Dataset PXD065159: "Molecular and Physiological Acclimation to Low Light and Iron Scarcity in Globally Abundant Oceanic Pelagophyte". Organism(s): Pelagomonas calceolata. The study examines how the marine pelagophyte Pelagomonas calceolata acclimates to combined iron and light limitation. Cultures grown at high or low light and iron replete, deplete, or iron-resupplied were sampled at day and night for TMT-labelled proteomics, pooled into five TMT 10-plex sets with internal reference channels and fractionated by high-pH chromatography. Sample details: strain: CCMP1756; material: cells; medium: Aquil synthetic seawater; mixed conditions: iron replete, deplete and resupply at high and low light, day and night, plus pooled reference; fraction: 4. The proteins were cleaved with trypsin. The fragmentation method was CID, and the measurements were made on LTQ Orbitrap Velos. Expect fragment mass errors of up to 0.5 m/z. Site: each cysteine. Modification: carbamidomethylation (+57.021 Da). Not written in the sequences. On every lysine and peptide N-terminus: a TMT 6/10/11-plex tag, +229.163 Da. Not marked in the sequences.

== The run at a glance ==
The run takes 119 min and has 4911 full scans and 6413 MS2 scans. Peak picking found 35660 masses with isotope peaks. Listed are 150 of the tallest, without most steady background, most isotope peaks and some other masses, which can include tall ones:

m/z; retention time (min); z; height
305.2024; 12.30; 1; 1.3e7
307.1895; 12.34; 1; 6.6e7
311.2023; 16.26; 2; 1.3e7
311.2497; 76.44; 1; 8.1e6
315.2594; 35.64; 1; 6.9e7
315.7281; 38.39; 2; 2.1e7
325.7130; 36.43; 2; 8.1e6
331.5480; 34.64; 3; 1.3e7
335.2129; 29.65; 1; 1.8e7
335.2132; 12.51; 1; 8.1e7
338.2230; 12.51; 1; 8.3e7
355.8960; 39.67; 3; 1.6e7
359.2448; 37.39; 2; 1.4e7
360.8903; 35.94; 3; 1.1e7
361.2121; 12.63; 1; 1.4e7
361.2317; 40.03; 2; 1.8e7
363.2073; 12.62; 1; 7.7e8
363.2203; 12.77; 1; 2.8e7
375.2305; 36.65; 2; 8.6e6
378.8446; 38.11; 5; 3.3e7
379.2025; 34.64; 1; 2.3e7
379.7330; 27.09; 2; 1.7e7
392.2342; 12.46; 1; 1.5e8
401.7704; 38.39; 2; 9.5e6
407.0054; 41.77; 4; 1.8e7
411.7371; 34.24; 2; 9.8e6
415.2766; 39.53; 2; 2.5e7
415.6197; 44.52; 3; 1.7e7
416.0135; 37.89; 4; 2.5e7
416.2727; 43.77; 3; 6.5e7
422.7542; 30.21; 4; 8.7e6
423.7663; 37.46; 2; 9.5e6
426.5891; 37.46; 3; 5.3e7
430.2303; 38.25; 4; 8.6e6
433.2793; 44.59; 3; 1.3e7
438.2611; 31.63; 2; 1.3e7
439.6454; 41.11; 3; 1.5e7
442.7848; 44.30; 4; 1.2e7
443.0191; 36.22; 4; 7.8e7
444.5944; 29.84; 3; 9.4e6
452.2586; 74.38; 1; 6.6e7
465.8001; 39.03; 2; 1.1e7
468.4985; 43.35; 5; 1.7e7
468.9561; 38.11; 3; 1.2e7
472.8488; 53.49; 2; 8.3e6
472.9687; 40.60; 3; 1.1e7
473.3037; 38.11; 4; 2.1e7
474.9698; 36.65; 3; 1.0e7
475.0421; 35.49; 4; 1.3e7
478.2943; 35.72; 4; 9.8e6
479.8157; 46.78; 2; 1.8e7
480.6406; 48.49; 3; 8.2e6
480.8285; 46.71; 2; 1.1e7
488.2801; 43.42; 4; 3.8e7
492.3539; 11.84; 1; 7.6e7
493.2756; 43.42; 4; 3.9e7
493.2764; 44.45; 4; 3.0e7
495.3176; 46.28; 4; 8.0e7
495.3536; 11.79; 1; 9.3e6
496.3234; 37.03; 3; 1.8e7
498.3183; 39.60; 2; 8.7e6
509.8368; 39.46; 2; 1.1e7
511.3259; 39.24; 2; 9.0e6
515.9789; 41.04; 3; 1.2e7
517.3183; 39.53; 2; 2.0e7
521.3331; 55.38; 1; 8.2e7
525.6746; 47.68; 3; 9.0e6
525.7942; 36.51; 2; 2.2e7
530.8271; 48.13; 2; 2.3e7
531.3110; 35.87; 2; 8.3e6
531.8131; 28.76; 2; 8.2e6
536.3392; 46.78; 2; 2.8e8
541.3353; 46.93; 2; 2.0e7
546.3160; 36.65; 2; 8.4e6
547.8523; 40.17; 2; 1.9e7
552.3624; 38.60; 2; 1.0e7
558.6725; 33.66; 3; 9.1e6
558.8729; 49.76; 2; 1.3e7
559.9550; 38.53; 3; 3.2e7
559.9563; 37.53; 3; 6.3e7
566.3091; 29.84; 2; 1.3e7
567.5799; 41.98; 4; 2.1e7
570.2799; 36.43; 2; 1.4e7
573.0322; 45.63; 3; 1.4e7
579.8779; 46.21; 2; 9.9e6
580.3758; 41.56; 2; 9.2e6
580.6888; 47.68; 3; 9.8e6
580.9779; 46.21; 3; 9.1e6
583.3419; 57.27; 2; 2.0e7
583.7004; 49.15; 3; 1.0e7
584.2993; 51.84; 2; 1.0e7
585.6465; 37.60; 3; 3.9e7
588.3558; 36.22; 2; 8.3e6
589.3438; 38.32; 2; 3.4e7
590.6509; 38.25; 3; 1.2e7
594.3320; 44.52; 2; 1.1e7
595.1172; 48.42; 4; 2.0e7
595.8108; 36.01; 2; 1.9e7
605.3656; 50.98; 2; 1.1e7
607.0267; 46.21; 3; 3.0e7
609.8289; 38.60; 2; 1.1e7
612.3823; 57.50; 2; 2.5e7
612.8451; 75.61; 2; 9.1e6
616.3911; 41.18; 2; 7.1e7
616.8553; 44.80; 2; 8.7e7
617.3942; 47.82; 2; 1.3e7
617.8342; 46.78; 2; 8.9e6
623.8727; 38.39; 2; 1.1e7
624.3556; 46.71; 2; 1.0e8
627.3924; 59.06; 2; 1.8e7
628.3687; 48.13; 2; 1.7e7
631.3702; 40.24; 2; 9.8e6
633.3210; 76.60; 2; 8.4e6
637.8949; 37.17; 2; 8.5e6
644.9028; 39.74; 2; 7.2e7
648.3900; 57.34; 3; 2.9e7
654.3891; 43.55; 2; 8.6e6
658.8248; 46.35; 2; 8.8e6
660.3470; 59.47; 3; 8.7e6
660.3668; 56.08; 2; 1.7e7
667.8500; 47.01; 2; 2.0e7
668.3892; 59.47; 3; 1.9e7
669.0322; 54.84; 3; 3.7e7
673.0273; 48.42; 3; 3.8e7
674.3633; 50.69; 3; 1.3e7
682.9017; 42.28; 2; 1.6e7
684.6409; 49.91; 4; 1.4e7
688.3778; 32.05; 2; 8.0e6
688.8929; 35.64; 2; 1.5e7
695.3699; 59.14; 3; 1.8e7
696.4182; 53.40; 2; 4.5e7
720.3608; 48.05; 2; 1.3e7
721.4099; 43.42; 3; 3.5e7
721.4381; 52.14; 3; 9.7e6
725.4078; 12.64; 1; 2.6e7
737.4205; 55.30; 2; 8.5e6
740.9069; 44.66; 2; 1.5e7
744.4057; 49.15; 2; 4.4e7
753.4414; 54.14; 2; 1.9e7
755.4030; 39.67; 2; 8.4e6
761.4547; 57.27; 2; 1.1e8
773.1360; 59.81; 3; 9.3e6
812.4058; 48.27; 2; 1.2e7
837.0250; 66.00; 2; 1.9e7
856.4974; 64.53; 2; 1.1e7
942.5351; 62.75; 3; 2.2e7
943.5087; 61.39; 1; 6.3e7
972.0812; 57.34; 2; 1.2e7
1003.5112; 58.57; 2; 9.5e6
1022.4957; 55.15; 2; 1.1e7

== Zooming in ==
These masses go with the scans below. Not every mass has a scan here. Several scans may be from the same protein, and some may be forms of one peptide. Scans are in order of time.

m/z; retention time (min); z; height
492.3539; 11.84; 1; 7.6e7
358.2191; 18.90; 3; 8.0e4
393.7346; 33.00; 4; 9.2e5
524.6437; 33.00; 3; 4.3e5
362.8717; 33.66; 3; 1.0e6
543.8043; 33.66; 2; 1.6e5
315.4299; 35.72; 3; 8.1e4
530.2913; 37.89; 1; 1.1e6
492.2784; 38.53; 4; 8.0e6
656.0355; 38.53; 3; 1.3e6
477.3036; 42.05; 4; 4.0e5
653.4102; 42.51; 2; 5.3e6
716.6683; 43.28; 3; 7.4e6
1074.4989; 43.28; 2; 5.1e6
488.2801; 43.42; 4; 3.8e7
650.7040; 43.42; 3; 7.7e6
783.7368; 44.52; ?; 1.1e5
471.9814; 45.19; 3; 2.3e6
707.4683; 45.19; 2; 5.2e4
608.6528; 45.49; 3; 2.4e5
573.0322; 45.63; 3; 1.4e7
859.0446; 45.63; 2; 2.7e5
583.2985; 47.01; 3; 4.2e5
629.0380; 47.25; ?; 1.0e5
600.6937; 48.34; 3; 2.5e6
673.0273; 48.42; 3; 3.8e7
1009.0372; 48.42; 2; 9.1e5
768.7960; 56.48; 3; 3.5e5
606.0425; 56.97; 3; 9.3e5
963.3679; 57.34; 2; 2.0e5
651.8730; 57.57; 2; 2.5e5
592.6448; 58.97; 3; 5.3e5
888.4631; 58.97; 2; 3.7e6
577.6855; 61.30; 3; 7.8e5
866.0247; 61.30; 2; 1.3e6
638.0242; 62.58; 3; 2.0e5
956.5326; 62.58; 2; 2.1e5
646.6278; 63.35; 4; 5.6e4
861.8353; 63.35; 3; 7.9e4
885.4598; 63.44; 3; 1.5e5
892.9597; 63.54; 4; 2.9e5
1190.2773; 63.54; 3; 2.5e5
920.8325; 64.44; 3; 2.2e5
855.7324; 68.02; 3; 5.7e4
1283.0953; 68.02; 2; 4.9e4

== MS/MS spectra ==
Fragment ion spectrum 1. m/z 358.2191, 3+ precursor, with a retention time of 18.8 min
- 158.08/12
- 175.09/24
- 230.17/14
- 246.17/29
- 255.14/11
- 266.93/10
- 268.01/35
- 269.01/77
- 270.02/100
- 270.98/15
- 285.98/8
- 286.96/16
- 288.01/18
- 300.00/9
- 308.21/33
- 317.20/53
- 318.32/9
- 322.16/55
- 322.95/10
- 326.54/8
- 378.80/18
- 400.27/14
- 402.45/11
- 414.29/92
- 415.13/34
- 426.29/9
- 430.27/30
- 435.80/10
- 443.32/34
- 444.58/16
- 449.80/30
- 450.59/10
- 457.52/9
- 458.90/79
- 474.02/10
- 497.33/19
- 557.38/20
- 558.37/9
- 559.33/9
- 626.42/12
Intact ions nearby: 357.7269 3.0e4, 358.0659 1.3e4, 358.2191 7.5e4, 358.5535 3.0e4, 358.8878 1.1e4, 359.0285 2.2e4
Interpreted peaks: 158.08: y1-NH3; 175.09: y1; 246.17: y2; 317.20: y3; 322.16: b4++; 378.80: b5++; 414.29: b6++; 426.29: b2-NH3; 430.27: y4; 443.32: b2; 449.80: b7++; 497.33: b3-NH3; 559.33: y5
Suggested sequence: RGAEIAAR
Conf.: fairly confident, 95%

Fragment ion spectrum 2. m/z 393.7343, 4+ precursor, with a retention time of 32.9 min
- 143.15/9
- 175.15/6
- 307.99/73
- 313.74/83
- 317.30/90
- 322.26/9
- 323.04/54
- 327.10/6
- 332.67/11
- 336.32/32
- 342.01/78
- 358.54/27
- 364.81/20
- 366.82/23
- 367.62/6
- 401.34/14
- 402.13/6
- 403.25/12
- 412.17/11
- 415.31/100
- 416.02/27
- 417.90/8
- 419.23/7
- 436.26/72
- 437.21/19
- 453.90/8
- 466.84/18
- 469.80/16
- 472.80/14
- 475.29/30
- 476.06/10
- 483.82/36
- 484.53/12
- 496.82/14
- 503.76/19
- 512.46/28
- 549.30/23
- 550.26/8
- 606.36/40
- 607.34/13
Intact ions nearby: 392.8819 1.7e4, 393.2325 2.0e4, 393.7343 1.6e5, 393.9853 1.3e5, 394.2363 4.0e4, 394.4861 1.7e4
Interpreted peaks: 175.15: y1; 322.26: y2; 323.04: b4+++; 342.01: b5+++; 415.31: b3++; 417.90: b7+++; 419.23: y3-NH3; 436.26: y3; 437.21: y3 13C; 466.84: b8+++; 483.82: b4++; 512.46: b5++; 549.30: y4; 550.26: y4 13C; 606.36: y5; 607.34: y5 13C
Suggested sequence: QKNHGINFR
Conf.: confident, 99%

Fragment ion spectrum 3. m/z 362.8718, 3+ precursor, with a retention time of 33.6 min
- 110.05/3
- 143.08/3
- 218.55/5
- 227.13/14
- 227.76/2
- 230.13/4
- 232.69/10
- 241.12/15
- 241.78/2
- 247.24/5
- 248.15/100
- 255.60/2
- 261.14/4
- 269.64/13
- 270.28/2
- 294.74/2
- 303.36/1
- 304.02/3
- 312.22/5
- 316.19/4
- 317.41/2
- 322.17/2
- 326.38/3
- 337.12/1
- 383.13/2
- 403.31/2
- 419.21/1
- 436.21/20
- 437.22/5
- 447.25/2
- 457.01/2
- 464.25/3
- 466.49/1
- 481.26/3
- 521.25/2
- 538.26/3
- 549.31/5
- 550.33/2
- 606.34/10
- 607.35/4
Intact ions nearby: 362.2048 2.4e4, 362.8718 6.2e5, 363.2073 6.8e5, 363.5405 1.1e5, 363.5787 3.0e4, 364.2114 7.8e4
Against scan 2, this peptide measures about 485.31 Da lighter. The peaks in common include scan 2's y2, y3, y4 and y5. Moved by the same mass, divided by the ion's charge: scan 2's b4++ to 241.12 (b2++ here), b5++ to 269.64 (b3++ here).
Interpreted peaks: 110.05: imm(H); 241.12: b2++; 248.15: y6+++; 269.64: b3++; 316.19: a1; 322.17: y2; 326.38: b4++; 436.21: y3; 437.22: y3 13C; 464.25: b2-NH3; 481.26: b2; 521.25: b3-NH3; 538.26: b3; 549.31: y4; 550.33: y4 13C; 606.34: y5; 607.35: y5 13C
Suggested sequence: NHGINFR
Conf.: confident, 99%

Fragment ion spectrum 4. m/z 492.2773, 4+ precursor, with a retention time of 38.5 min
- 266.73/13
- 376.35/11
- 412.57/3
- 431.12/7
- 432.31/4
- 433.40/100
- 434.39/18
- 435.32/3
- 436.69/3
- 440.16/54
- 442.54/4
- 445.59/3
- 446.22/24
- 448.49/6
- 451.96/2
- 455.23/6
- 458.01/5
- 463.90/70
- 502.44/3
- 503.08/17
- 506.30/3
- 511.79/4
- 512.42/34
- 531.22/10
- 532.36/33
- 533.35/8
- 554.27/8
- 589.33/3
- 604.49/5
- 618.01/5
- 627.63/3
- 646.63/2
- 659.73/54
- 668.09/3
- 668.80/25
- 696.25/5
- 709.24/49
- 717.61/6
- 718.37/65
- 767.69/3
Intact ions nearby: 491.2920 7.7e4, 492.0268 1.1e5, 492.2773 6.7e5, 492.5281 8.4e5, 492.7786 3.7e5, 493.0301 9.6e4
Interpreted peaks: 266.73: y3++; 376.35: y1; 433.40: y2; 434.39: y2 13C; 446.22: b11+++; 448.49: b2; 512.42: b13+++; 532.36: y3; 533.35: y3 13C; 554.27: b8++; 604.49: b4; 618.01: b10++; 668.80: b11++; 709.24: b12-H2O++; 718.37: b12++; 767.69: b13++
Suggested sequence: M(ox)AGVDHIHAGTVVGK
Conf.: fairly confident, 90%

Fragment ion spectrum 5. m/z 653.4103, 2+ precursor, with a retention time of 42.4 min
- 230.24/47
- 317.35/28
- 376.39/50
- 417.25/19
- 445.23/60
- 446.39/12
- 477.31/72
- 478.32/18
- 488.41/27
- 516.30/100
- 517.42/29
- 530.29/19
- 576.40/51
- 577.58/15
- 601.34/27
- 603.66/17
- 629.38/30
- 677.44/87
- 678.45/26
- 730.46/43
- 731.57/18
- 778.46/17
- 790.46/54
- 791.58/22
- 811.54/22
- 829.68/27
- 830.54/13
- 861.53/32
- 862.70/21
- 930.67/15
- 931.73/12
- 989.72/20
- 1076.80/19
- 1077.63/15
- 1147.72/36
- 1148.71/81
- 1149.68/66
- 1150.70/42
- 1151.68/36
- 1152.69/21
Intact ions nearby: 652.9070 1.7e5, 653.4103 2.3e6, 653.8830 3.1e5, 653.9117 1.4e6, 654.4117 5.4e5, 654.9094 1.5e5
Interpreted peaks: 317.35: b1; 376.39: y1; 417.25: a2; 445.23: b2; 446.39: b2 13C; 477.31: y2; 478.32: y2 13C; 488.41: a3; 516.30: b3; 517.42: b3 13C; 576.40: y3; 577.58: y3 13C; 601.34: a4; 629.38: b4; 677.44: y4; 678.45: y4 13C; 730.46: b5; 731.57: b5 13C; 790.46: y5; 791.58: y5 13C; 811.54: b6-H2O; 861.53: y6; 862.70: y6 13C; 930.67: b7; 989.72: y7
Suggested sequence: SQALTVTK
Conf.: confident, 99%

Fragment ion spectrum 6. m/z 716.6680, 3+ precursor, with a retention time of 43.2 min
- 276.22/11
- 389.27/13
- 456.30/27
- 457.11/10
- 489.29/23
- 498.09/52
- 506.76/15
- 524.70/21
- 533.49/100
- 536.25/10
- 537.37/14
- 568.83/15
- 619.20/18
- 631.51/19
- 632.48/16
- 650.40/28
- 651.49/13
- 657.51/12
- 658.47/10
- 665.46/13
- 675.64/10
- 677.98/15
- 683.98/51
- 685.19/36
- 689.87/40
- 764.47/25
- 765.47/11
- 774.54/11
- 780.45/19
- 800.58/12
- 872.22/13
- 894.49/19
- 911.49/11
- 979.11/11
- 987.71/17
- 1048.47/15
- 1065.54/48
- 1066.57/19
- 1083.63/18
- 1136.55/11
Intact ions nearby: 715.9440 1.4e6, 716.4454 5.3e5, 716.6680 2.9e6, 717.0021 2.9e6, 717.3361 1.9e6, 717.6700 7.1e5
Interpreted peaks: 276.22: y2; 389.27: y3; 533.49: y9++; 536.25: y4; 537.37: b3; 568.83: y10++; 650.40: b4; 651.49: b4 13C; 665.46: y5; 683.98: y12-H2O++; 764.47: b5; 765.47: b5 13C; 780.45: y6; 894.49: y7; 911.49: b6; 987.71: b16++; 1048.47: y9-NH3; 1065.54: y9; 1066.57: y9 13C; 1083.63: b8; 1136.55: y10
Suggested sequence: GSYLNM(ox)TAGNNDEM(ox)ITR
Conf.: confident, 99%

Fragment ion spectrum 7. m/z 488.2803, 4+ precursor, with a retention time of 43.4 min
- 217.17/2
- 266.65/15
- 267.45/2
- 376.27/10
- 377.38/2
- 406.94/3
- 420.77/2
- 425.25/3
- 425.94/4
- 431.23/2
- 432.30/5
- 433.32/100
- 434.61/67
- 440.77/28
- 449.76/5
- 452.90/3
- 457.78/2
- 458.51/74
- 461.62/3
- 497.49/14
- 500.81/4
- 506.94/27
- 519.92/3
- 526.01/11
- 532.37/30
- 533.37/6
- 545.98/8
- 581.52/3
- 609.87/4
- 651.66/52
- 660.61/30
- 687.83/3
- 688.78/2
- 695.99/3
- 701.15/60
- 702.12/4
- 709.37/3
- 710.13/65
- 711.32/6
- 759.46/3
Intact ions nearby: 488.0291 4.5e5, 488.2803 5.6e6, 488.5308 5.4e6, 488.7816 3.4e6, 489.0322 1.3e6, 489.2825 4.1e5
Relative to scan 4, the neutral mass is about 15.99 Da lighter. Shared peaks include that scan's y1, y2, y3 and y3++. Shifted by that mass, divided by the ion's charge: scan 4's b2 to 432.30, b8++ to 545.98, b10++ to 609.87, b11++ to 660.61, b11+++ to 440.77.
Interpreted peaks: 266.65: y3++; 376.27: y1; 377.38: y1 13C; 432.30: b2; 433.32: y2; 440.77: b11+++; 506.94: b13+++ or y13+++; 526.01: b14+++; 532.37: y3; 533.37: y3 13C; 545.98: b8++; 581.52: b9++; 609.87: b10++; 660.61: b11++; 701.15: b12-H2O++; 710.13: b12++; 759.46: b13++
Suggested sequence: MAGVDHIHAGTVVGK
Conf.: confident, 99%

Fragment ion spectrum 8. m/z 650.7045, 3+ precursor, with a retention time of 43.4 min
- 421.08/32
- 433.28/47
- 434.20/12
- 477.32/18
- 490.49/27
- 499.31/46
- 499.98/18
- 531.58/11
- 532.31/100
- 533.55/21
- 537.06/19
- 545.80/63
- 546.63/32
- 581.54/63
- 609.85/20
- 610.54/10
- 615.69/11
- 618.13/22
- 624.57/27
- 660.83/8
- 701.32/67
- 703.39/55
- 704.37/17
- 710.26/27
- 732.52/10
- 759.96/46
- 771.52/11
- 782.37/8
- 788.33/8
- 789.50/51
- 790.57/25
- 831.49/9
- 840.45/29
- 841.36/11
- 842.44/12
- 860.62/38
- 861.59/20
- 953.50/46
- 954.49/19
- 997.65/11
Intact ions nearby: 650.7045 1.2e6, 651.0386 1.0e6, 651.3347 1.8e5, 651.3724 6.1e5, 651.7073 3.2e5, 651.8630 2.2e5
Same neutral mass as scan 7, at another charge and at about the same time. Shared peaks include scan 7's b8++, b9++, b10++, b11++, y2 and y3.
Interpreted peaks: 433.28: y2; 434.20: y2 13C; 477.32: b7++; 490.49: y8-H2O++; 499.31: y8++; 532.31: y3; 545.80: b8++; 581.54: b9++; 609.85: b10++; 624.57: y10++; 660.83: b11++; 703.39: b5; 704.37: b5 13C; 732.52: y5; 771.52: y6-H2O; 789.50: y6; 790.57: y6 13C; 840.45: b6; 841.36: b6 13C; 860.62: y7; 861.59: y7 13C; 953.50: b7; 954.49: b7 13C; 997.65: y8
Suggested sequence: MAGVDHIHAGTVVGK
Conf.: confident, 99%

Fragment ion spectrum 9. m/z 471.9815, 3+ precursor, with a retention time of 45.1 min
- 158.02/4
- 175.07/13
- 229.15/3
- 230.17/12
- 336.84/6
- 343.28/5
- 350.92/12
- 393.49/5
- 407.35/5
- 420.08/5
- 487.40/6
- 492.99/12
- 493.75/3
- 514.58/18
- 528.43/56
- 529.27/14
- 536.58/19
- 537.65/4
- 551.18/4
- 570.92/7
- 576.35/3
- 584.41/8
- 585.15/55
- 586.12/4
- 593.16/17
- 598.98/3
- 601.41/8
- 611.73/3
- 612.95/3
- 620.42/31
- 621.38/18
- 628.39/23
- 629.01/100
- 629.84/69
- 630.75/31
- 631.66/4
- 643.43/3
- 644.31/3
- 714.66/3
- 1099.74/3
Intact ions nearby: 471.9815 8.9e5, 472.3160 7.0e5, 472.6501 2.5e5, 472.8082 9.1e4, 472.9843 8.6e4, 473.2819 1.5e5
Interpreted peaks: 175.07: y1; 229.15: y2-NH3; 343.28: b1; 350.92: b2++; 407.35: b3++; 487.40: y5; 492.99: b5++; 528.43: b6++; 536.58: y8++; 585.15: b7++; 601.41: y6; 620.42: b8++; 714.66: y7
Suggested sequence: LKINGALAR
Conf.: confident, 99%

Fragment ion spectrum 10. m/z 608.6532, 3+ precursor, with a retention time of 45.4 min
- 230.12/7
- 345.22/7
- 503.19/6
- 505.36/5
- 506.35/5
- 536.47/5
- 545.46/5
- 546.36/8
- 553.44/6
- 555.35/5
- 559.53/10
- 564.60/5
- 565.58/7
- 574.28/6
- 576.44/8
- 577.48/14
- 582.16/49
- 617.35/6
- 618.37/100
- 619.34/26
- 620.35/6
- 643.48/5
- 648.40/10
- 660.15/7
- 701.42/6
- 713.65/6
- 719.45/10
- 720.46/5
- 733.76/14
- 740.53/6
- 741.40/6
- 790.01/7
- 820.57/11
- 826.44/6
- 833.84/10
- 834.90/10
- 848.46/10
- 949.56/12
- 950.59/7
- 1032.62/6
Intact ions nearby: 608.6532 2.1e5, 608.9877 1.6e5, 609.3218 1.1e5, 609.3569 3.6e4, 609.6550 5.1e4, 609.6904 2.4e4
Interpreted peaks: 345.22: b1; 506.35: y4; 577.48: y5; 618.37: b4; 619.34: b4 13C; 648.40: y6; 701.42: b5-H2O; 719.45: y7 or b5; 733.76: b12++; 740.53: y14++; 790.01: b13++; 820.57: y8; 949.56: y9; 950.59: y9 13C
Suggested sequence: DTGDTRETAAAFIAR
Conf.: confident, 99%

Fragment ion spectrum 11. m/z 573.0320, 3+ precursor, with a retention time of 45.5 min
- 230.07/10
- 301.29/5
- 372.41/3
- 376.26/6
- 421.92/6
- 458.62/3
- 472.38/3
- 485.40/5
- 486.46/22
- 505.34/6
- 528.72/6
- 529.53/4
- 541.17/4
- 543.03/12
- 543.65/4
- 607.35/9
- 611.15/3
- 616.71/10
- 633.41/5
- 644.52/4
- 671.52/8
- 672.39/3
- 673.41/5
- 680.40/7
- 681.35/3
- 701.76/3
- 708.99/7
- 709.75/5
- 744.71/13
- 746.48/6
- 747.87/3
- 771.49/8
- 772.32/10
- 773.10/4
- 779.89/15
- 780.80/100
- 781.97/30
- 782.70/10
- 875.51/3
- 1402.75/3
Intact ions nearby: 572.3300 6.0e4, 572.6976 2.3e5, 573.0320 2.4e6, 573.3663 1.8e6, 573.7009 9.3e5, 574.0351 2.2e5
Interpreted peaks: 301.29: b1; 372.41: b2; 376.26: y1; 421.92: b4++; 485.40: b3; 486.46: b5++; 505.34: y2; 543.03: b6++; 607.35: b7++; 616.71: y6++; 633.41: y3; 671.52: b8++; 673.41: y7++; 708.99: y8++; 746.48: y4; 875.51: y5
Suggested sequence: AAIKELQEK
Conf.: confident, 99%

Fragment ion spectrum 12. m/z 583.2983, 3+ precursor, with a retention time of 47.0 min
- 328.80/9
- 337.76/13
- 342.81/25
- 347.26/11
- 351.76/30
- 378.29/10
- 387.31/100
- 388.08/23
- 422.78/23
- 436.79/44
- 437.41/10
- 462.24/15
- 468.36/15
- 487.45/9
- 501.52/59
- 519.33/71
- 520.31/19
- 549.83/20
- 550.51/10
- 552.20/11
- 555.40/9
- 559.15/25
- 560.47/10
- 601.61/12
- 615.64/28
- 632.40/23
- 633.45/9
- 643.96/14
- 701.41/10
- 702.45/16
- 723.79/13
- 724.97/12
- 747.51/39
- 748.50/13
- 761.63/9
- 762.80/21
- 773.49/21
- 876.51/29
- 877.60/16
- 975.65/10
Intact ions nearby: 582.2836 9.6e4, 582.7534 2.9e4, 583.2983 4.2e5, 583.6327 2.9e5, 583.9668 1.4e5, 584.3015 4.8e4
Interpreted peaks: 347.26: y3; 351.76: b4++; 387.31: b5++; 436.79: b6++; 462.24: y4; 468.36: b2; 501.52: b7++; 519.33: y5; 520.31: y5 13C; 549.83: b8-H2O++; 555.40: b3; 559.15: b8++; 615.64: b9++; 632.40: y6; 633.45: y6 13C; 643.96: b10++; 701.41: b11++; 702.45: b4; 747.51: y7; 748.50: y7 13C; 773.49: b5; 876.51: y8; 877.60: y8 13C; 975.65: y9
Suggested sequence: THSFAVEDLGDATR
Conf.: confident, 99%

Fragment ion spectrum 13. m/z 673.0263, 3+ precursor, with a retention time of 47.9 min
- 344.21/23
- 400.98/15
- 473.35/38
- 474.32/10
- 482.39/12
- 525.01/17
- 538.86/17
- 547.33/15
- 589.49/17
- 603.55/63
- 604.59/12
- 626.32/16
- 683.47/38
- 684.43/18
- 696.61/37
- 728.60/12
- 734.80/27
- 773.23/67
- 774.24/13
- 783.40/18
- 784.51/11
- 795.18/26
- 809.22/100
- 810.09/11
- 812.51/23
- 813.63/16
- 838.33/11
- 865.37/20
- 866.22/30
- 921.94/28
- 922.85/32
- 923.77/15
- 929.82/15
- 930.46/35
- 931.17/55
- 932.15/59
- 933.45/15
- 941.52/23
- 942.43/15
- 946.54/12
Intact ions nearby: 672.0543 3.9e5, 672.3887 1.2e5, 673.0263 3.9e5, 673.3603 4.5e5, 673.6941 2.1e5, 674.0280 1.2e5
Interpreted peaks: 344.21: b1; 400.98: b5++; 473.35: b2; 474.32: b2 13C; 482.39: b6++; 538.86: b7++; 603.55: b8++; 626.32: y5; 683.47: y6; 684.43: y6 13C; 696.61: b10++; 773.23: y13++; 783.40: b5-NH3; 784.51: b5-NH3 13C; 809.22: b12++; 812.51: y7; 813.63: y7 13C; 865.37: b13++; 921.94: b14++; 941.52: y8; 942.43: y8 13C
Suggested sequence: NEGRNYIEEGPQILR
Conf.: confident, 99%

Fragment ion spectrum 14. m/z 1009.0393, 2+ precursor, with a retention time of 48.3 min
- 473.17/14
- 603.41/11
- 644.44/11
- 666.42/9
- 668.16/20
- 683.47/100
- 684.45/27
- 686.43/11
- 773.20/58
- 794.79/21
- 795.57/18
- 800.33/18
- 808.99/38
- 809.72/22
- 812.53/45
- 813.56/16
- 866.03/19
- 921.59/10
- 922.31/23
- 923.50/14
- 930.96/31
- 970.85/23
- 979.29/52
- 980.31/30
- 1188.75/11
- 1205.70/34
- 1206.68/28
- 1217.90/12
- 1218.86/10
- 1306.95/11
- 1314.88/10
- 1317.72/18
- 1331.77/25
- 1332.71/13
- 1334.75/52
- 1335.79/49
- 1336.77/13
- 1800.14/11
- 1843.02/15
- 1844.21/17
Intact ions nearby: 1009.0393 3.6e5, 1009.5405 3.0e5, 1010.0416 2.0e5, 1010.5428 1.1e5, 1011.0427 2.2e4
The same neutral mass as scan 13, in a different charge state and at about the same time. Shared peaks include that scan's b2, b8++, b12++, b14++, y6, y7 and y13++.
Interpreted peaks: 473.17: b2; 603.41: b8++; 666.42: y6-NH3 or y11++; 668.16: b9++; 683.47: y6; 684.45: y6 13C; 686.43: b4; 773.20: y13++; 808.99: b12++; 812.53: y7; 813.56: y7 13C; 922.31: b14++; 1205.70: b8; 1206.68: b8 13C; 1217.90: y10; 1218.86: y10 13C; 1317.72: b9-NH3; 1331.77: y11; 1332.71: y11 13C; 1334.75: b9; 1335.79: b9 13C; 1843.02: b14; 1844.21: b14 13C
Suggested sequence: NEGRNYIEEGPQILR
Conf.: confident, 98%

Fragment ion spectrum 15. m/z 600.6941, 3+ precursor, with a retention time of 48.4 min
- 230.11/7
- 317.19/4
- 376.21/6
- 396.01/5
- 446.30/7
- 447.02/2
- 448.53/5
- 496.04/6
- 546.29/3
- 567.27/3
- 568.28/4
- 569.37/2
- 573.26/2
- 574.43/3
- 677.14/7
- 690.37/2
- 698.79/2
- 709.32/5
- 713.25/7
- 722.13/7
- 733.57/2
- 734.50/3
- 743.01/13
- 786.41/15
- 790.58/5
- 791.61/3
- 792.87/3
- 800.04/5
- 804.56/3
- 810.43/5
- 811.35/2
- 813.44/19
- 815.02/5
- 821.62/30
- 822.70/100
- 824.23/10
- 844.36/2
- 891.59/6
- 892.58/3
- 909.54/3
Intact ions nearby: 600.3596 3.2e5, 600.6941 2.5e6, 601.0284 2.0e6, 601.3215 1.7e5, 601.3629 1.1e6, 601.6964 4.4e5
Interpreted peaks: 317.19: b1; 376.21: y1; 496.04: y5++; 546.29: y6++; 567.27: a3; 677.14: y8++; 709.32: b4; 733.57: y2; 790.58: y3; 791.61: y3 13C; 810.43: b5; 811.35: b5 13C; 891.59: y4; 892.58: y4 13C; 909.54: b6
Suggested sequence: SMFNTVTGKK
Conf.: confident, 99%

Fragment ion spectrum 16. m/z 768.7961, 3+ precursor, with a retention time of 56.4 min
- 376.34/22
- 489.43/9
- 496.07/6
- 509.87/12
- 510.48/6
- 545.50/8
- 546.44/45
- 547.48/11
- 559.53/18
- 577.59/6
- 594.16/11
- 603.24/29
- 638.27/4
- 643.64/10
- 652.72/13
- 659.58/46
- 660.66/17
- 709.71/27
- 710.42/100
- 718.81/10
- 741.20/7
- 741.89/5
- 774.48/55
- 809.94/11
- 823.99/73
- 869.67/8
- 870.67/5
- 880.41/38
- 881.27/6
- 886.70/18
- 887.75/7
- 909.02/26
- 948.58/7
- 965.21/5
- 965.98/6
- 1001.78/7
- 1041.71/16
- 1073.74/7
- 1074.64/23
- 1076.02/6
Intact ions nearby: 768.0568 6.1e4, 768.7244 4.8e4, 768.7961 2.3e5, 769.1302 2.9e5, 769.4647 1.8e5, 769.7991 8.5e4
Interpreted peaks: 376.34: y1; 489.43: y2; 509.87: b5++; 546.44: y3; 547.48: y3 13C; 559.53: b6++; 603.24: b7++; 652.72: b8++; 659.58: y4; 660.66: y4 13C; 869.67: y6-NH3; 870.67: y6-NH3 13C; 880.41: b12++; 886.70: y6; 887.75: y6 13C; 965.21: b14++; 1001.78: y7
Suggested sequence: SEKSQVSVDQVLGIK
Conf.: confident, 99%

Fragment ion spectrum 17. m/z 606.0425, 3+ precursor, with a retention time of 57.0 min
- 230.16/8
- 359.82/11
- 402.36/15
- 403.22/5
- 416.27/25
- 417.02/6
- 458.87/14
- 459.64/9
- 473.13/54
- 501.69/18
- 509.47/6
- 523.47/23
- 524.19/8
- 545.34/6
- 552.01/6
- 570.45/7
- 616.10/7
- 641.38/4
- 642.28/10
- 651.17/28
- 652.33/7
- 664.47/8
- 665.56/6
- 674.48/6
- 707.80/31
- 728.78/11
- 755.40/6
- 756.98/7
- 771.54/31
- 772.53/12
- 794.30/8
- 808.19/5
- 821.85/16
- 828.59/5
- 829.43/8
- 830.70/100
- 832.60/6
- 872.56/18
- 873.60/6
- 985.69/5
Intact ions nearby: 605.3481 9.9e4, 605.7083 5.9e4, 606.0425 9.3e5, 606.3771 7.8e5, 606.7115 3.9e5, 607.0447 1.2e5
Interpreted peaks: 359.82: b2++; 416.27: b3++; 473.13: b4++; 523.47: b5++; 570.45: y5-NH3; 642.28: b8-H2O++ or b8-NH3++; 651.17: b8++; 674.48: y6; 707.80: b9++; 728.78: y11++; 756.98: b10++; 771.54: y7; 772.53: y7 13C; 821.85: b11++; 872.56: y8; 873.60: y8 13C; 985.69: y9
Suggested sequence: MKLITPSALVER
Conf.: confident, 99%

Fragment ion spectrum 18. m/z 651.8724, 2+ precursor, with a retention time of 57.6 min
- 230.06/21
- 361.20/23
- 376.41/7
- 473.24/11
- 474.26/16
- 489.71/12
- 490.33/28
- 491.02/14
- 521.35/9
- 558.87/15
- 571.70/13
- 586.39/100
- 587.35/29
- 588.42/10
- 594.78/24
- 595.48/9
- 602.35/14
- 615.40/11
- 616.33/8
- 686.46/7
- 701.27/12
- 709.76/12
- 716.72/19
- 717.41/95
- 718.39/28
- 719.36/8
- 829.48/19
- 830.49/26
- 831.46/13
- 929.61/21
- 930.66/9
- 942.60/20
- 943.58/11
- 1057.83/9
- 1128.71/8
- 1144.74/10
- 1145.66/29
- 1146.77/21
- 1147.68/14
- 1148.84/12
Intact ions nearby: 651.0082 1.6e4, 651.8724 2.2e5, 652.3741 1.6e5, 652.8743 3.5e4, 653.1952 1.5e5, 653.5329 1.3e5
Interpreted peaks: 361.20: b1; 473.24: y4; 474.26: b2; 586.39: y5; 587.35: y5 13C; 602.35: b3; 701.27: y6; 717.41: b4; 718.39: b4 13C; 829.48: y7; 830.49: b5; 831.46: b5 13C; 929.61: b6; 930.66: b6 13C; 942.60: y8; 943.58: y8 13C; 1128.71: b8
Suggested sequence: MIQDLVQAR
Conf.: confident, 99%

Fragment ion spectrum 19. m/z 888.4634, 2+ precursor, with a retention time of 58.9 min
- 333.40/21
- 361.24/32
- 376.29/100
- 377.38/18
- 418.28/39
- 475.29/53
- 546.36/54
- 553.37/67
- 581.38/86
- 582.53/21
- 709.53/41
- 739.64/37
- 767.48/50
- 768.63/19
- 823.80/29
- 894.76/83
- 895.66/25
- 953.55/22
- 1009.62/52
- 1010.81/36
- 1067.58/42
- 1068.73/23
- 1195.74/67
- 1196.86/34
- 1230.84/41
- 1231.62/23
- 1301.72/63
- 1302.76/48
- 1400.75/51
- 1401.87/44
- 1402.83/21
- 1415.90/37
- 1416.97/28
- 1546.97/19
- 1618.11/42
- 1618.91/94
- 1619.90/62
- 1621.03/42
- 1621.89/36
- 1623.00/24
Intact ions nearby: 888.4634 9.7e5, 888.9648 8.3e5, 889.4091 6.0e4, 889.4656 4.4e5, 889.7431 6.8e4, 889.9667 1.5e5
Interpreted peaks: 333.40: a1; 361.24: b1; 376.29: y1; 377.38: y1 13C; 418.28: b2; 475.29: y2; 546.36: y3; 553.37: a3; 581.38: b3; 582.53: b3 13C; 709.53: y4; 767.48: b4; 768.63: b4 13C; 894.76: y6; 895.66: y6 13C; 953.55: b6; 1009.62: y7; 1010.81: y7 13C; 1067.58: b7; 1068.73: b7 13C; 1195.74: y8; 1196.86: y8 13C; 1301.72: b9; 1302.76: b9 13C; 1400.75: b10; 1401.87: b10 13C; 1415.90: y10; 1416.97: y10 13C
Suggested sequence: MGYWDANYAVK
Conf.: confident, 99%

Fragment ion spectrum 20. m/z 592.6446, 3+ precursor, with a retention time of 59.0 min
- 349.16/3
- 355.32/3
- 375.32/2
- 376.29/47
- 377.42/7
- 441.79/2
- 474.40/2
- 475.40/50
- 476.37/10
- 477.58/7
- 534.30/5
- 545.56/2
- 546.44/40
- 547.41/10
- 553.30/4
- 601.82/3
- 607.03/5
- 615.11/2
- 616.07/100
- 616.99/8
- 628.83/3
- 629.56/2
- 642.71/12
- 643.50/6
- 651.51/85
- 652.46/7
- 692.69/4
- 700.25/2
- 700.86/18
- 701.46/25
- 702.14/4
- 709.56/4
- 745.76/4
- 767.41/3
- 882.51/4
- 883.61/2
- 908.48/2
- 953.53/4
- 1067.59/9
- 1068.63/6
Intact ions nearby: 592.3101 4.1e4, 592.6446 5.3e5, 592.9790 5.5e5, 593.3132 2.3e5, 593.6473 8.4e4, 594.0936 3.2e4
The same neutral mass as scan 19, in a different charge state and at about the same time. The peaks in common include scan 19's b4, b6, b7, y1, y2, y3 and y4.
Interpreted peaks: 355.32: y4++; 376.29: y1; 377.42: y1 13C; 475.40: y2; 476.37: y2 13C; 534.30: b7++; 546.44: y3; 547.41: y3 13C; 553.30: a3; 607.03: b8-H2O++; 616.07: b8++; 651.51: b9++; 700.86: b10++; 709.56: y4; 767.41: b4; 882.51: b5; 883.61: b5 13C; 953.53: b6; 1067.59: b7; 1068.63: b7 13C
Suggested sequence: MGYWDANYAVK
Conf.: confident, 99%

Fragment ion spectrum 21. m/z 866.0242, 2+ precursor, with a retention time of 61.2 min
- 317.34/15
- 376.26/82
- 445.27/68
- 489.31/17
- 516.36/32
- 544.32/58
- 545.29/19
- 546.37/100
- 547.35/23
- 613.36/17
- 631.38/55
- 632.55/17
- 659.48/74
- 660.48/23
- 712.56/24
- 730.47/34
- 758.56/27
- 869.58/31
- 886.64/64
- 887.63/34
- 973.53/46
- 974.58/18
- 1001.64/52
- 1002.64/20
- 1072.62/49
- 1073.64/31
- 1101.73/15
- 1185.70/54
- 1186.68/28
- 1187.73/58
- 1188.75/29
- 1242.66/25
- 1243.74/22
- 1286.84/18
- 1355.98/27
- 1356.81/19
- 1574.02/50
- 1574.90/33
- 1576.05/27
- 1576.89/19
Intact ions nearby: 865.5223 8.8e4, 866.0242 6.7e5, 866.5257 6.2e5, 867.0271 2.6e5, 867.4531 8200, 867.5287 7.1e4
Against scan 16, this peptide measures about 573.33 Da lighter. The peaks in common include that scan's y1, y2, y3, y4, y6 and y7.
Interpreted peaks: 317.34: b1; 376.26: y1; 445.27: b2; 489.31: y2; 516.36: a3; 544.32: b3; 545.29: b3 13C; 546.37: y3; 547.35: y3 13C; 613.36: b4-H2O; 631.38: b4; 632.55: b4 13C; 659.48: y4; 660.48: y4 13C; 712.56: b5-H2O; 730.47: b5; 758.56: y5; 869.58: y6-NH3; 886.64: y6; 887.63: y6 13C; 973.53: b7; 974.58: b7 13C; 1001.64: y7; 1002.64: y7 13C; 1072.62: b8; 1073.64: b8 13C; 1185.70: b9; 1186.68: b9 13C; 1187.73: y9; 1188.75: y9 13C; 1242.66: b10; 1243.74: b10 13C; 1286.84: y10; 1355.98: b11; 1356.81: b11 13C
Suggested sequence: SQVSVDQVLGIK
Conf.: confident, 99%

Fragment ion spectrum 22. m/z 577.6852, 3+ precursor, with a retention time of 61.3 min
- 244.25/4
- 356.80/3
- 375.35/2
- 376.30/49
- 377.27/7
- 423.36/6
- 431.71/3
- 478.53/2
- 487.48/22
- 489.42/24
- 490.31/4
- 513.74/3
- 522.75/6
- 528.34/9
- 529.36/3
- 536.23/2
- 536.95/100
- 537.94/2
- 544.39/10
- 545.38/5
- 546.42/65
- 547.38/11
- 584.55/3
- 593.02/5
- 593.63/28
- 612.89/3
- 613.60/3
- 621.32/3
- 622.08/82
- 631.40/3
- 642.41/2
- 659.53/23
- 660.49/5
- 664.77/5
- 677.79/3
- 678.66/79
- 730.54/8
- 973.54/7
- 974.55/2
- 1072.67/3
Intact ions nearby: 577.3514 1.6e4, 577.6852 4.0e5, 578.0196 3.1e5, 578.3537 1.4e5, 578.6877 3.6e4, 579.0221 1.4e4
Same neutral mass as scan 21, in a different charge state and at about the same time. The peaks in common include scan 21's b4, b5, b7, b8, y1, y2, y3 and y4.
Interpreted peaks: 376.30: y1; 377.27: y1 13C; 423.36: b6++; 487.48: b7++; 489.42: y2; 490.31: y2 13C; 536.95: b8++; 544.39: b3; 546.42: y3; 547.38: y3 13C; 584.55: b9-H2O++; 593.63: b9++; 612.89: b10-H2O++; 622.08: b10++; 631.40: b4; 659.53: y4; 660.49: y4 13C; 678.66: b11++; 730.54: b5; 973.54: b7; 974.55: b7 13C; 1072.67: b8
Suggested sequence: SQVSVDQVLGIK
Conf.: confident, 99%

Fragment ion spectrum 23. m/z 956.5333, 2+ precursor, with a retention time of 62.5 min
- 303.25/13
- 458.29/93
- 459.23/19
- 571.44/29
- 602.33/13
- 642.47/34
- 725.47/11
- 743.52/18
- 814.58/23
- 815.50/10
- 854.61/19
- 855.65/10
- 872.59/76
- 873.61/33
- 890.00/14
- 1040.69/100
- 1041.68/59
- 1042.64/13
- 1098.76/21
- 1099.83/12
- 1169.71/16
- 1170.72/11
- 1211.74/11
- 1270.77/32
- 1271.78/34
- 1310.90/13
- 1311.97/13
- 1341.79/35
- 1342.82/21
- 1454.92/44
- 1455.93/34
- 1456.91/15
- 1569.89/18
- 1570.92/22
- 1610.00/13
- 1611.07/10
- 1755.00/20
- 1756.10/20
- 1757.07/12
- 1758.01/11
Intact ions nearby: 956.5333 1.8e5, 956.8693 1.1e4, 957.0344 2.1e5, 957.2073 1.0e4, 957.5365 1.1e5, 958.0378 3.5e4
Interpreted peaks: 303.25: y2; 458.29: b2; 459.23: b2 13C; 571.44: b3; 602.33: y5; 642.47: b4; 725.47: b5-H2O; 743.52: b5; 814.58: y7; 815.50: y7 13C; 854.61: b6-H2O; 855.65: b6-H2O 13C; 872.59: b6; 873.61: b6 13C; 1040.69: y9; 1041.68: y9 13C; 1098.76: b8; 1099.83: b8 13C; 1169.71: y10; 1170.72: y10 13C; 1211.74: b9; 1270.77: y11; 1310.90: b10; 1311.97: b10 13C; 1341.79: y12; 1342.82: y12 13C; 1454.92: y13; 1455.93: y13 13C; 1569.89: y14; 1570.92: y14 13C; 1610.00: b13; 1611.07: b13 13C
Suggested sequence: IDLATEPELVAVEQR
Conf.: confident, 99%

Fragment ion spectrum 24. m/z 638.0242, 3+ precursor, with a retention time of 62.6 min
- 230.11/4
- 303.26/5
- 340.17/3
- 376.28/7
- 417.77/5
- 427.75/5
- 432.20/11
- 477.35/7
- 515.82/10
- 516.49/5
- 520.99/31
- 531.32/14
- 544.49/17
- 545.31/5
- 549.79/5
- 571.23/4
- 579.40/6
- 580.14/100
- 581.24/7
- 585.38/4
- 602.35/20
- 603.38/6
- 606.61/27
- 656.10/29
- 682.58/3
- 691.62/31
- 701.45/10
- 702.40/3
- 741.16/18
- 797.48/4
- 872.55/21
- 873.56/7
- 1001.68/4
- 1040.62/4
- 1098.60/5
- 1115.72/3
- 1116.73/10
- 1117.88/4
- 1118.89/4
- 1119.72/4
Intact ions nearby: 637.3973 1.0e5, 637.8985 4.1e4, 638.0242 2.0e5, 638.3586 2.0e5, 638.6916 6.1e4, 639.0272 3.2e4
The same neutral mass as scan 23, in a different charge state and at about the same time. Recurring here: that scan's b6, b8, y2, y5 and y9.
Interpreted peaks: 303.26: y2; 432.20: y3; 520.99: y9++; 531.32: y4; 549.79: b8++; 602.35: y5; 603.38: y5 13C; 606.61: b9++; 656.10: b10++; 682.58: b11-H2O++; 691.62: b11++; 701.45: y6; 702.40: y6 13C; 741.16: b12++; 797.48: y7-NH3; 872.55: b6; 873.56: b6 13C; 1040.62: y9; 1098.60: b8
Suggested sequence: IDLATEPELVAVEQR
Conf.: confident, 99%

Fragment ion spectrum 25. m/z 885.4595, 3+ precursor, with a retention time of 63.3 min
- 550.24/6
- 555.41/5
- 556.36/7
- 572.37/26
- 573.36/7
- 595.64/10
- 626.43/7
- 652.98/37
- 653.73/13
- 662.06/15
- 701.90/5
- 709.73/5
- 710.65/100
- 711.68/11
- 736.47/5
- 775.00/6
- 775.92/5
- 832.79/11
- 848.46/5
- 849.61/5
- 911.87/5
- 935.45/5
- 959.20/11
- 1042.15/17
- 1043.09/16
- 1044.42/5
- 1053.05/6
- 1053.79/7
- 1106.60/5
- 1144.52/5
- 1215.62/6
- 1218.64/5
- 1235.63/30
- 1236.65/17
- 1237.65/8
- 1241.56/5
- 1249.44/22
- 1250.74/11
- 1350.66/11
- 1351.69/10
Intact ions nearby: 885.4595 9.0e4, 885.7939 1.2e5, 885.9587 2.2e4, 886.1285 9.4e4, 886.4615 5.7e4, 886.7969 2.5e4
Interpreted peaks: 550.24: y4; 572.37: b4; 573.36: b4 13C; 595.64: b7++; 652.98: b8++; 710.65: b9++; 775.00: b10++; 911.87: y13++; 1042.15: y15++; 1053.05: b15++; 1106.60: y9; 1218.64: y10-NH3; 1235.63: y10; 1236.65: y10 13C; 1350.66: y11; 1351.69: y11 13C
Suggested sequence: GGLDFLKDDENINSQPFMR
Conf.: fairly confident, 90%

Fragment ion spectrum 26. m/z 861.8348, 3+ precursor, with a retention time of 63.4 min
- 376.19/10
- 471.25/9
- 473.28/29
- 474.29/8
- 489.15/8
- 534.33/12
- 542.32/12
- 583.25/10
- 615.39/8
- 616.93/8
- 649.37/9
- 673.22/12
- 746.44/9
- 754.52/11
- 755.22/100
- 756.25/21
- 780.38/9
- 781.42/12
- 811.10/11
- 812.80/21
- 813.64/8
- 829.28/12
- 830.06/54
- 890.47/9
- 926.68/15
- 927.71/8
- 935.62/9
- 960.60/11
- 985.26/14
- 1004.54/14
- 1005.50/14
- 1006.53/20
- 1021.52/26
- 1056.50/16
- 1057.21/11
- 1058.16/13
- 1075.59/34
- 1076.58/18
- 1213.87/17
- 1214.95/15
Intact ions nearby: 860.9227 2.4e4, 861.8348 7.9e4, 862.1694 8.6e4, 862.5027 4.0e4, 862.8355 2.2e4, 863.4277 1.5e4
Interpreted peaks: 376.19: y1; 471.25: b3; 473.28: y2; 474.29: y2 13C; 542.32: b4 or y13+++; 615.39: y4; 673.22: b11++; 746.44: b6; 755.22: y12++; 812.80: y13++; 926.68: y7; 927.71: y7 13C; 935.62: b16++; 960.60: b8; 985.26: b17++; 1021.52: y17++; 1057.21: y18++; 1075.59: b9; 1076.58: b9 13C
Suggested sequence: AAVAFGVDDLRPTDIVVAAPK
Conf.: confident, 99%

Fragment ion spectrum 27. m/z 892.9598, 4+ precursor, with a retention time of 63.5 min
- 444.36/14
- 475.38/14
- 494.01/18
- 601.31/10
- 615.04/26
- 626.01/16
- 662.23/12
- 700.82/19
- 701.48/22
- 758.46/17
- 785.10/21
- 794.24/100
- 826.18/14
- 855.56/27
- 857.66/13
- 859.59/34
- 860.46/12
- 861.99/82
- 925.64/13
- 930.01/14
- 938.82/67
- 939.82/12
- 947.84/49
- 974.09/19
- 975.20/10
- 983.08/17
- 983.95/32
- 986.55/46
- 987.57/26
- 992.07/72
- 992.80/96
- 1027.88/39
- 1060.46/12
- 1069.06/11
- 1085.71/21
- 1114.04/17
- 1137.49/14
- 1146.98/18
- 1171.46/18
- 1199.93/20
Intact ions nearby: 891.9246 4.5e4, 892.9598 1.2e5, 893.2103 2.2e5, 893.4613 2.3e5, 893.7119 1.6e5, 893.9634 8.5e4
Interpreted peaks: 475.38: b3; 662.23: y4; 701.48: b5; 986.55: b7; 987.57: b7 13C; 992.07: y18++; 1027.88: y19++; 1114.04: y21++; 1171.46: y22++ or b9; 1199.93: y23++
Suggested sequence: SASPEWVGQGDGDAPPVVTASAADVELANTKA
Conf.: fairly confident, 90%

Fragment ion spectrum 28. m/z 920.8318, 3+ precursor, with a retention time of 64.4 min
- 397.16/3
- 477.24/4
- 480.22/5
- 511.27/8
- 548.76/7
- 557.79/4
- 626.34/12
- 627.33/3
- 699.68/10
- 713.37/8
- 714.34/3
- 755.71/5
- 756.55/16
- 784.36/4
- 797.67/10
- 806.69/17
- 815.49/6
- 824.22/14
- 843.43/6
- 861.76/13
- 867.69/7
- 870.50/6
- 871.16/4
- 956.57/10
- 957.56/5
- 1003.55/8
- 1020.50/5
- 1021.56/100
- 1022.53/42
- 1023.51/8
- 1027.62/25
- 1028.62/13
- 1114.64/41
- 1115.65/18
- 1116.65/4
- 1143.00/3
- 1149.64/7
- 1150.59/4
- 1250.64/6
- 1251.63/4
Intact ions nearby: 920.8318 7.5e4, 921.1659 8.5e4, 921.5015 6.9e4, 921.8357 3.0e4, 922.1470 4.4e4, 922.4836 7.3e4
Interpreted peaks: 477.24: y2; 511.27: y8++; 626.34: b4-NH3; 627.33: b4-NH3 13C; 699.68: b11++; 797.67: b13-H2O++; 806.69: b13++; 824.22: y13++; 843.43: b6; 861.76: b14-H2O++; 867.69: y14++; 870.50: b14++; 956.57: b7; 957.56: b7 13C; 1003.55: y8-H2O; 1021.56: y8; 1022.53: y8 13C; 1027.62: b8; 1028.62: b8 13C; 1114.64: b9; 1115.65: b9 13C; 1149.64: y9; 1150.59: y9 13C; 1250.64: y10; 1251.63: y10 13C
Suggested sequence: LTAQEALASPWLTQPSDSSATK
Conf.: fairly confident, 90%

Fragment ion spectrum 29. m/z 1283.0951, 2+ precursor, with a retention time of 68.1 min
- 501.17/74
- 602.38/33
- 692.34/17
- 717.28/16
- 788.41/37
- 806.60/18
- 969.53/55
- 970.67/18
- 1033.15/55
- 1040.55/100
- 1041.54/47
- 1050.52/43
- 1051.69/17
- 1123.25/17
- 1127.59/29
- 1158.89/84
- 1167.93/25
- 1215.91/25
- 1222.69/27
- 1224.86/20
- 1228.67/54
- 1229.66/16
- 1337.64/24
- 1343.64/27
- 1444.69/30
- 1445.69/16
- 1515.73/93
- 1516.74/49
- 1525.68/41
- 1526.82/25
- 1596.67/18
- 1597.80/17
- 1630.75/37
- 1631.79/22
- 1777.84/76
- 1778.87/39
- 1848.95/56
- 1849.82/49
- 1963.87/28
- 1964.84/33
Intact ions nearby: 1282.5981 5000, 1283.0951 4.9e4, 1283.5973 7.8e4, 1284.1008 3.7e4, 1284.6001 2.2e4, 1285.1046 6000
Interpreted peaks: 501.17: y5; 602.38: y6; 692.34: b4; 717.28: y7; 788.41: y8; 806.60: b5; 969.53: b6; 970.67: b6 13C; 1040.55: b7; 1041.54: b7 13C; 1050.52: y10; 1051.69: y10 13C; 1127.59: b8; 1222.69: y12; 1228.67: b9; 1229.66: b9 13C; 1337.64: y13; 1343.64: b10; 1444.69: b11; 1445.69: b11 13C; 1515.73: b12; 1516.74: b12 13C; 1525.68: y15; 1526.82: y15 13C; 1596.67: y16; 1597.80: y16 13C; 1630.75: b13; 1631.79: b13 13C; 1777.84: b14; 1778.87: b14 13C; 1848.95: b15; 1849.82: b15 13C; 1963.87: b16; 1964.84: b16 13C
Suggested sequence: DISFNYASTDTADFADTPTANV
Conf.: confident, 99%

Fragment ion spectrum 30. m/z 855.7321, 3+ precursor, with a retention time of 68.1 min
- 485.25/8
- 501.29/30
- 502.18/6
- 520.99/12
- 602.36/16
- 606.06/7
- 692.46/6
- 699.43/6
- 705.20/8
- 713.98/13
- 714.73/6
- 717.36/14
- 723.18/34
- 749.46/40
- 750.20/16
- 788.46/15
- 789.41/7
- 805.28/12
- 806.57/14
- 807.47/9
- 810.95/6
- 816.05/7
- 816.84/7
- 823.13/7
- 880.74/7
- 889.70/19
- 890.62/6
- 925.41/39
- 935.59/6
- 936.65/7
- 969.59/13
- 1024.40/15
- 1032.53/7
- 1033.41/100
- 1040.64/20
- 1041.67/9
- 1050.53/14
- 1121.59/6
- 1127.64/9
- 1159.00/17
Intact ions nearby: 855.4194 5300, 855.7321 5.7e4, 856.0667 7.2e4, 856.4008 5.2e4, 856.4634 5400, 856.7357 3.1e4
The same neutral mass as scan 29, in a different charge state and at about the same time. The peaks in common include scan 29's b6, b7, b8, y5, y6, y7, y8 and y10.
Interpreted peaks: 501.29: y5; 502.18: y5 13C; 520.99: b7++; 602.36: y6; 692.46: b4; 699.43: y7-H2O; 713.98: b11-H2O++; 717.36: y7; 723.18: b11++; 749.46: b12-H2O++; 788.46: y8; 806.57: b5; 807.47: b5 13C; 816.05: b13++; 889.70: b14++; 925.41: b15++; 935.59: y9; 969.59: b6; 1032.53: y10-H2O; 1033.41: b17++; 1040.64: b7; 1041.67: b7 13C; 1050.53: y10; 1121.59: y11; 1127.64: b8
Suggested sequence: DISFNYASTDTADFADTPTANV
Conf.: confident, 99%

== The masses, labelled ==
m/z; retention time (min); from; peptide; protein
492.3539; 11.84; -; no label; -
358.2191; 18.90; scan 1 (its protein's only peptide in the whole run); RGAEIAAR; Eukaryotic translation initiation factor 5B (A0A7S3ZUV1) (rests on one peptide)
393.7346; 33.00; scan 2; QKNHGINFR; Ribulose bisphosphate carboxylase large chain (A0A7S3ZJL7)
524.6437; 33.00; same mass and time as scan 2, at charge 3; QKNHGINFR; Ribulose bisphosphate carboxylase large chain (A0A7S3ZJL7)
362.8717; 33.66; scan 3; NHGINFR; Ribulose bisphosphate carboxylase large chain (A0A7S3ZJL7)
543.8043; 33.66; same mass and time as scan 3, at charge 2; NHGINFR; Ribulose bisphosphate carboxylase large chain (A0A7S3ZJL7)
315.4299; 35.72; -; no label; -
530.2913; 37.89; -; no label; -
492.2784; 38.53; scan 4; M(ox)AGVDHIHAGTVVGK; Ribulose bisphosphate carboxylase large chain (A0A7S3ZJL7)
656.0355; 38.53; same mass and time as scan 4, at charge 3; M(ox)AGVDHIHAGTVVGK; Ribulose bisphosphate carboxylase large chain (A0A7S3ZJL7)
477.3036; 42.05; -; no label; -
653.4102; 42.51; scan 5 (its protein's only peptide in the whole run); SQALTVTK; Uncharacterized protein (A0A8J2S9C8) (rests on one peptide)
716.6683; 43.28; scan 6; GSYLNM(ox)TAGNNDEM(ox)ITR; Ribulose bisphosphate carboxylase large chain (A0A7S3ZJL7)
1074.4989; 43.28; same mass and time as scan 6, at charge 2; GSYLNM(ox)TAGNNDEM(ox)ITR; Ribulose bisphosphate carboxylase large chain (A0A7S3ZJL7)
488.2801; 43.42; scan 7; MAGVDHIHAGTVVGK; Ribulose bisphosphate carboxylase large chain (A0A7S3ZJL7)
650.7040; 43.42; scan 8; MAGVDHIHAGTVVGK; Ribulose bisphosphate carboxylase large chain (A0A7S3ZJL7)
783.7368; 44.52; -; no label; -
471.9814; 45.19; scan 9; LKINGALAR; 40S ribosomal protein S25 (A0A6U1KXX3)
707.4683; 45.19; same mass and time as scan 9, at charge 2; LKINGALAR; 40S ribosomal protein S25 (A0A6U1KXX3)
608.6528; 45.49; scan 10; DTGDTRETAAAFIAR; UDP-glucose 6-dehydrogenase (A0A7S3ZM88)
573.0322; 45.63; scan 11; AAIKELQEK; 40S ribosomal protein S25 (A0A6U1KXX3)
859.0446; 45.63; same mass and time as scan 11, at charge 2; AAIKELQEK; 40S ribosomal protein S25 (A0A6U1KXX3)
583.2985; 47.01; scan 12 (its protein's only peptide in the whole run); THSFAVEDLGDATR; Transcription elongation factor TFIIS (A0A7S3ZWZ0) (rests on one peptide)
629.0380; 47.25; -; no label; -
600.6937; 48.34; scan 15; SMFNTVTGKK; UDP-glucose 6-dehydrogenase (A0A7S3ZM88)
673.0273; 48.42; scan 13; NEGRNYIEEGPQILR; Ribulose bisphosphate carboxylase large chain (A0A7S3ZJL7)
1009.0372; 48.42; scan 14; NEGRNYIEEGPQILR; Ribulose bisphosphate carboxylase large chain (A0A7S3ZJL7)
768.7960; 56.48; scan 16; SEKSQVSVDQVLGIK; CobW C-terminal domain-containing protein (A0A8J2T061)
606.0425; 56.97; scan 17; MKLITPSALVER; 40S ribosomal protein S25 (A0A6U1KXX3)
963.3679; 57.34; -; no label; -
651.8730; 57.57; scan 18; MIQDLVQAR; peptidylprolyl isomerase (A0A8J2X3T4)
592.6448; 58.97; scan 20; MGYWDANYAVK; Ribulose bisphosphate carboxylase large chain (A0A7S3ZJL7)
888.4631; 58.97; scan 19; MGYWDANYAVK; Ribulose bisphosphate carboxylase large chain (A0A7S3ZJL7)
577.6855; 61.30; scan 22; SQVSVDQVLGIK; CobW C-terminal domain-containing protein (A0A8J2T061)
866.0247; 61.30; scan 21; SQVSVDQVLGIK; CobW C-terminal domain-containing protein (A0A8J2T061)
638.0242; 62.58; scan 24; IDLATEPELVAVEQR; CobW C-terminal domain-containing protein (A0A8J2T061)
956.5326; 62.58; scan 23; IDLATEPELVAVEQR; CobW C-terminal domain-containing protein (A0A8J2T061)
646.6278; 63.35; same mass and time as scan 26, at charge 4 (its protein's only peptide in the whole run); AAVAFGVDDLRPTDIVVAAPK; Vitamin K epoxide reductase domain-containing protein (A0A8J2SFQ7) (rests on one peptide)
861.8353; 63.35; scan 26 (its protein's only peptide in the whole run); AAVAFGVDDLRPTDIVVAAPK; Vitamin K epoxide reductase domain-containing protein (A0A8J2SFQ7) (rests on one peptide)
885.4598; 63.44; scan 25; GGLDFLKDDENINSQPFMR; Ribulose bisphosphate carboxylase large chain (A0A7S3ZJL7)
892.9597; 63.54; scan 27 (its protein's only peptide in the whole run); SASPEWVGQGDGDAPPVVTASAADVELANTKA; Uncharacterized protein (A0A8J2SYY7) (rests on one peptide)
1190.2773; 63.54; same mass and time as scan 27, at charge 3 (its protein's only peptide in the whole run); SASPEWVGQGDGDAPPVVTASAADVELANTKA; Uncharacterized protein (A0A8J2SYY7) (rests on one peptide)
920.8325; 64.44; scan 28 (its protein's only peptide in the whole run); LTAQEALASPWLTQPSDSSATK; Protein kinase domain-containing protein (A0A8J2SAY2) (rests on one peptide)
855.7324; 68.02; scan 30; DISFNYASTDTADFADTPTANV; Ribulose bisphosphate carboxylase large chain (A0A7S3ZJL7)
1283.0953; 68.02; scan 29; DISFNYASTDTADFADTPTANV; Ribulose bisphosphate carboxylase large chain (A0A7S3ZJL7)

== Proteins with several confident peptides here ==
- Scans 2, 3, 4, 6, 7, 8, 13, 14, 19, 20, 25, 29 and 30: 8 peptides of Ribulose bisphosphate carboxylase large chain (PCAL00307_LOCUS749, A0A7S3ZJL7). These scans cover residues 26-36, 199-217, 241-257, 307-315, 323-337, 435-449 and 467-488 of its 488 residues.
- Scans 9, 11 and 17: 3 peptides of 40S ribosomal protein S25 (PCAL00307_LOCUS22558, A0A6U1KXX3). These scans cover residues 58-87 of its 109 residues.
- Scans 10 and 15: 2 peptides of UDP-glucose 6-dehydrogenase (PCAL00307_LOCUS2929, A0A7S3ZM88). These scans cover residues 411-420 and 431-445 of its 560 residues.
- Scans 16, 21, 22, 23 and 24: 3 peptides of CobW C-terminal domain-containing protein (PECAL_6P10710, A0A8J2T061). These scans cover residues 177-191 and 204-218 of its 493 residues.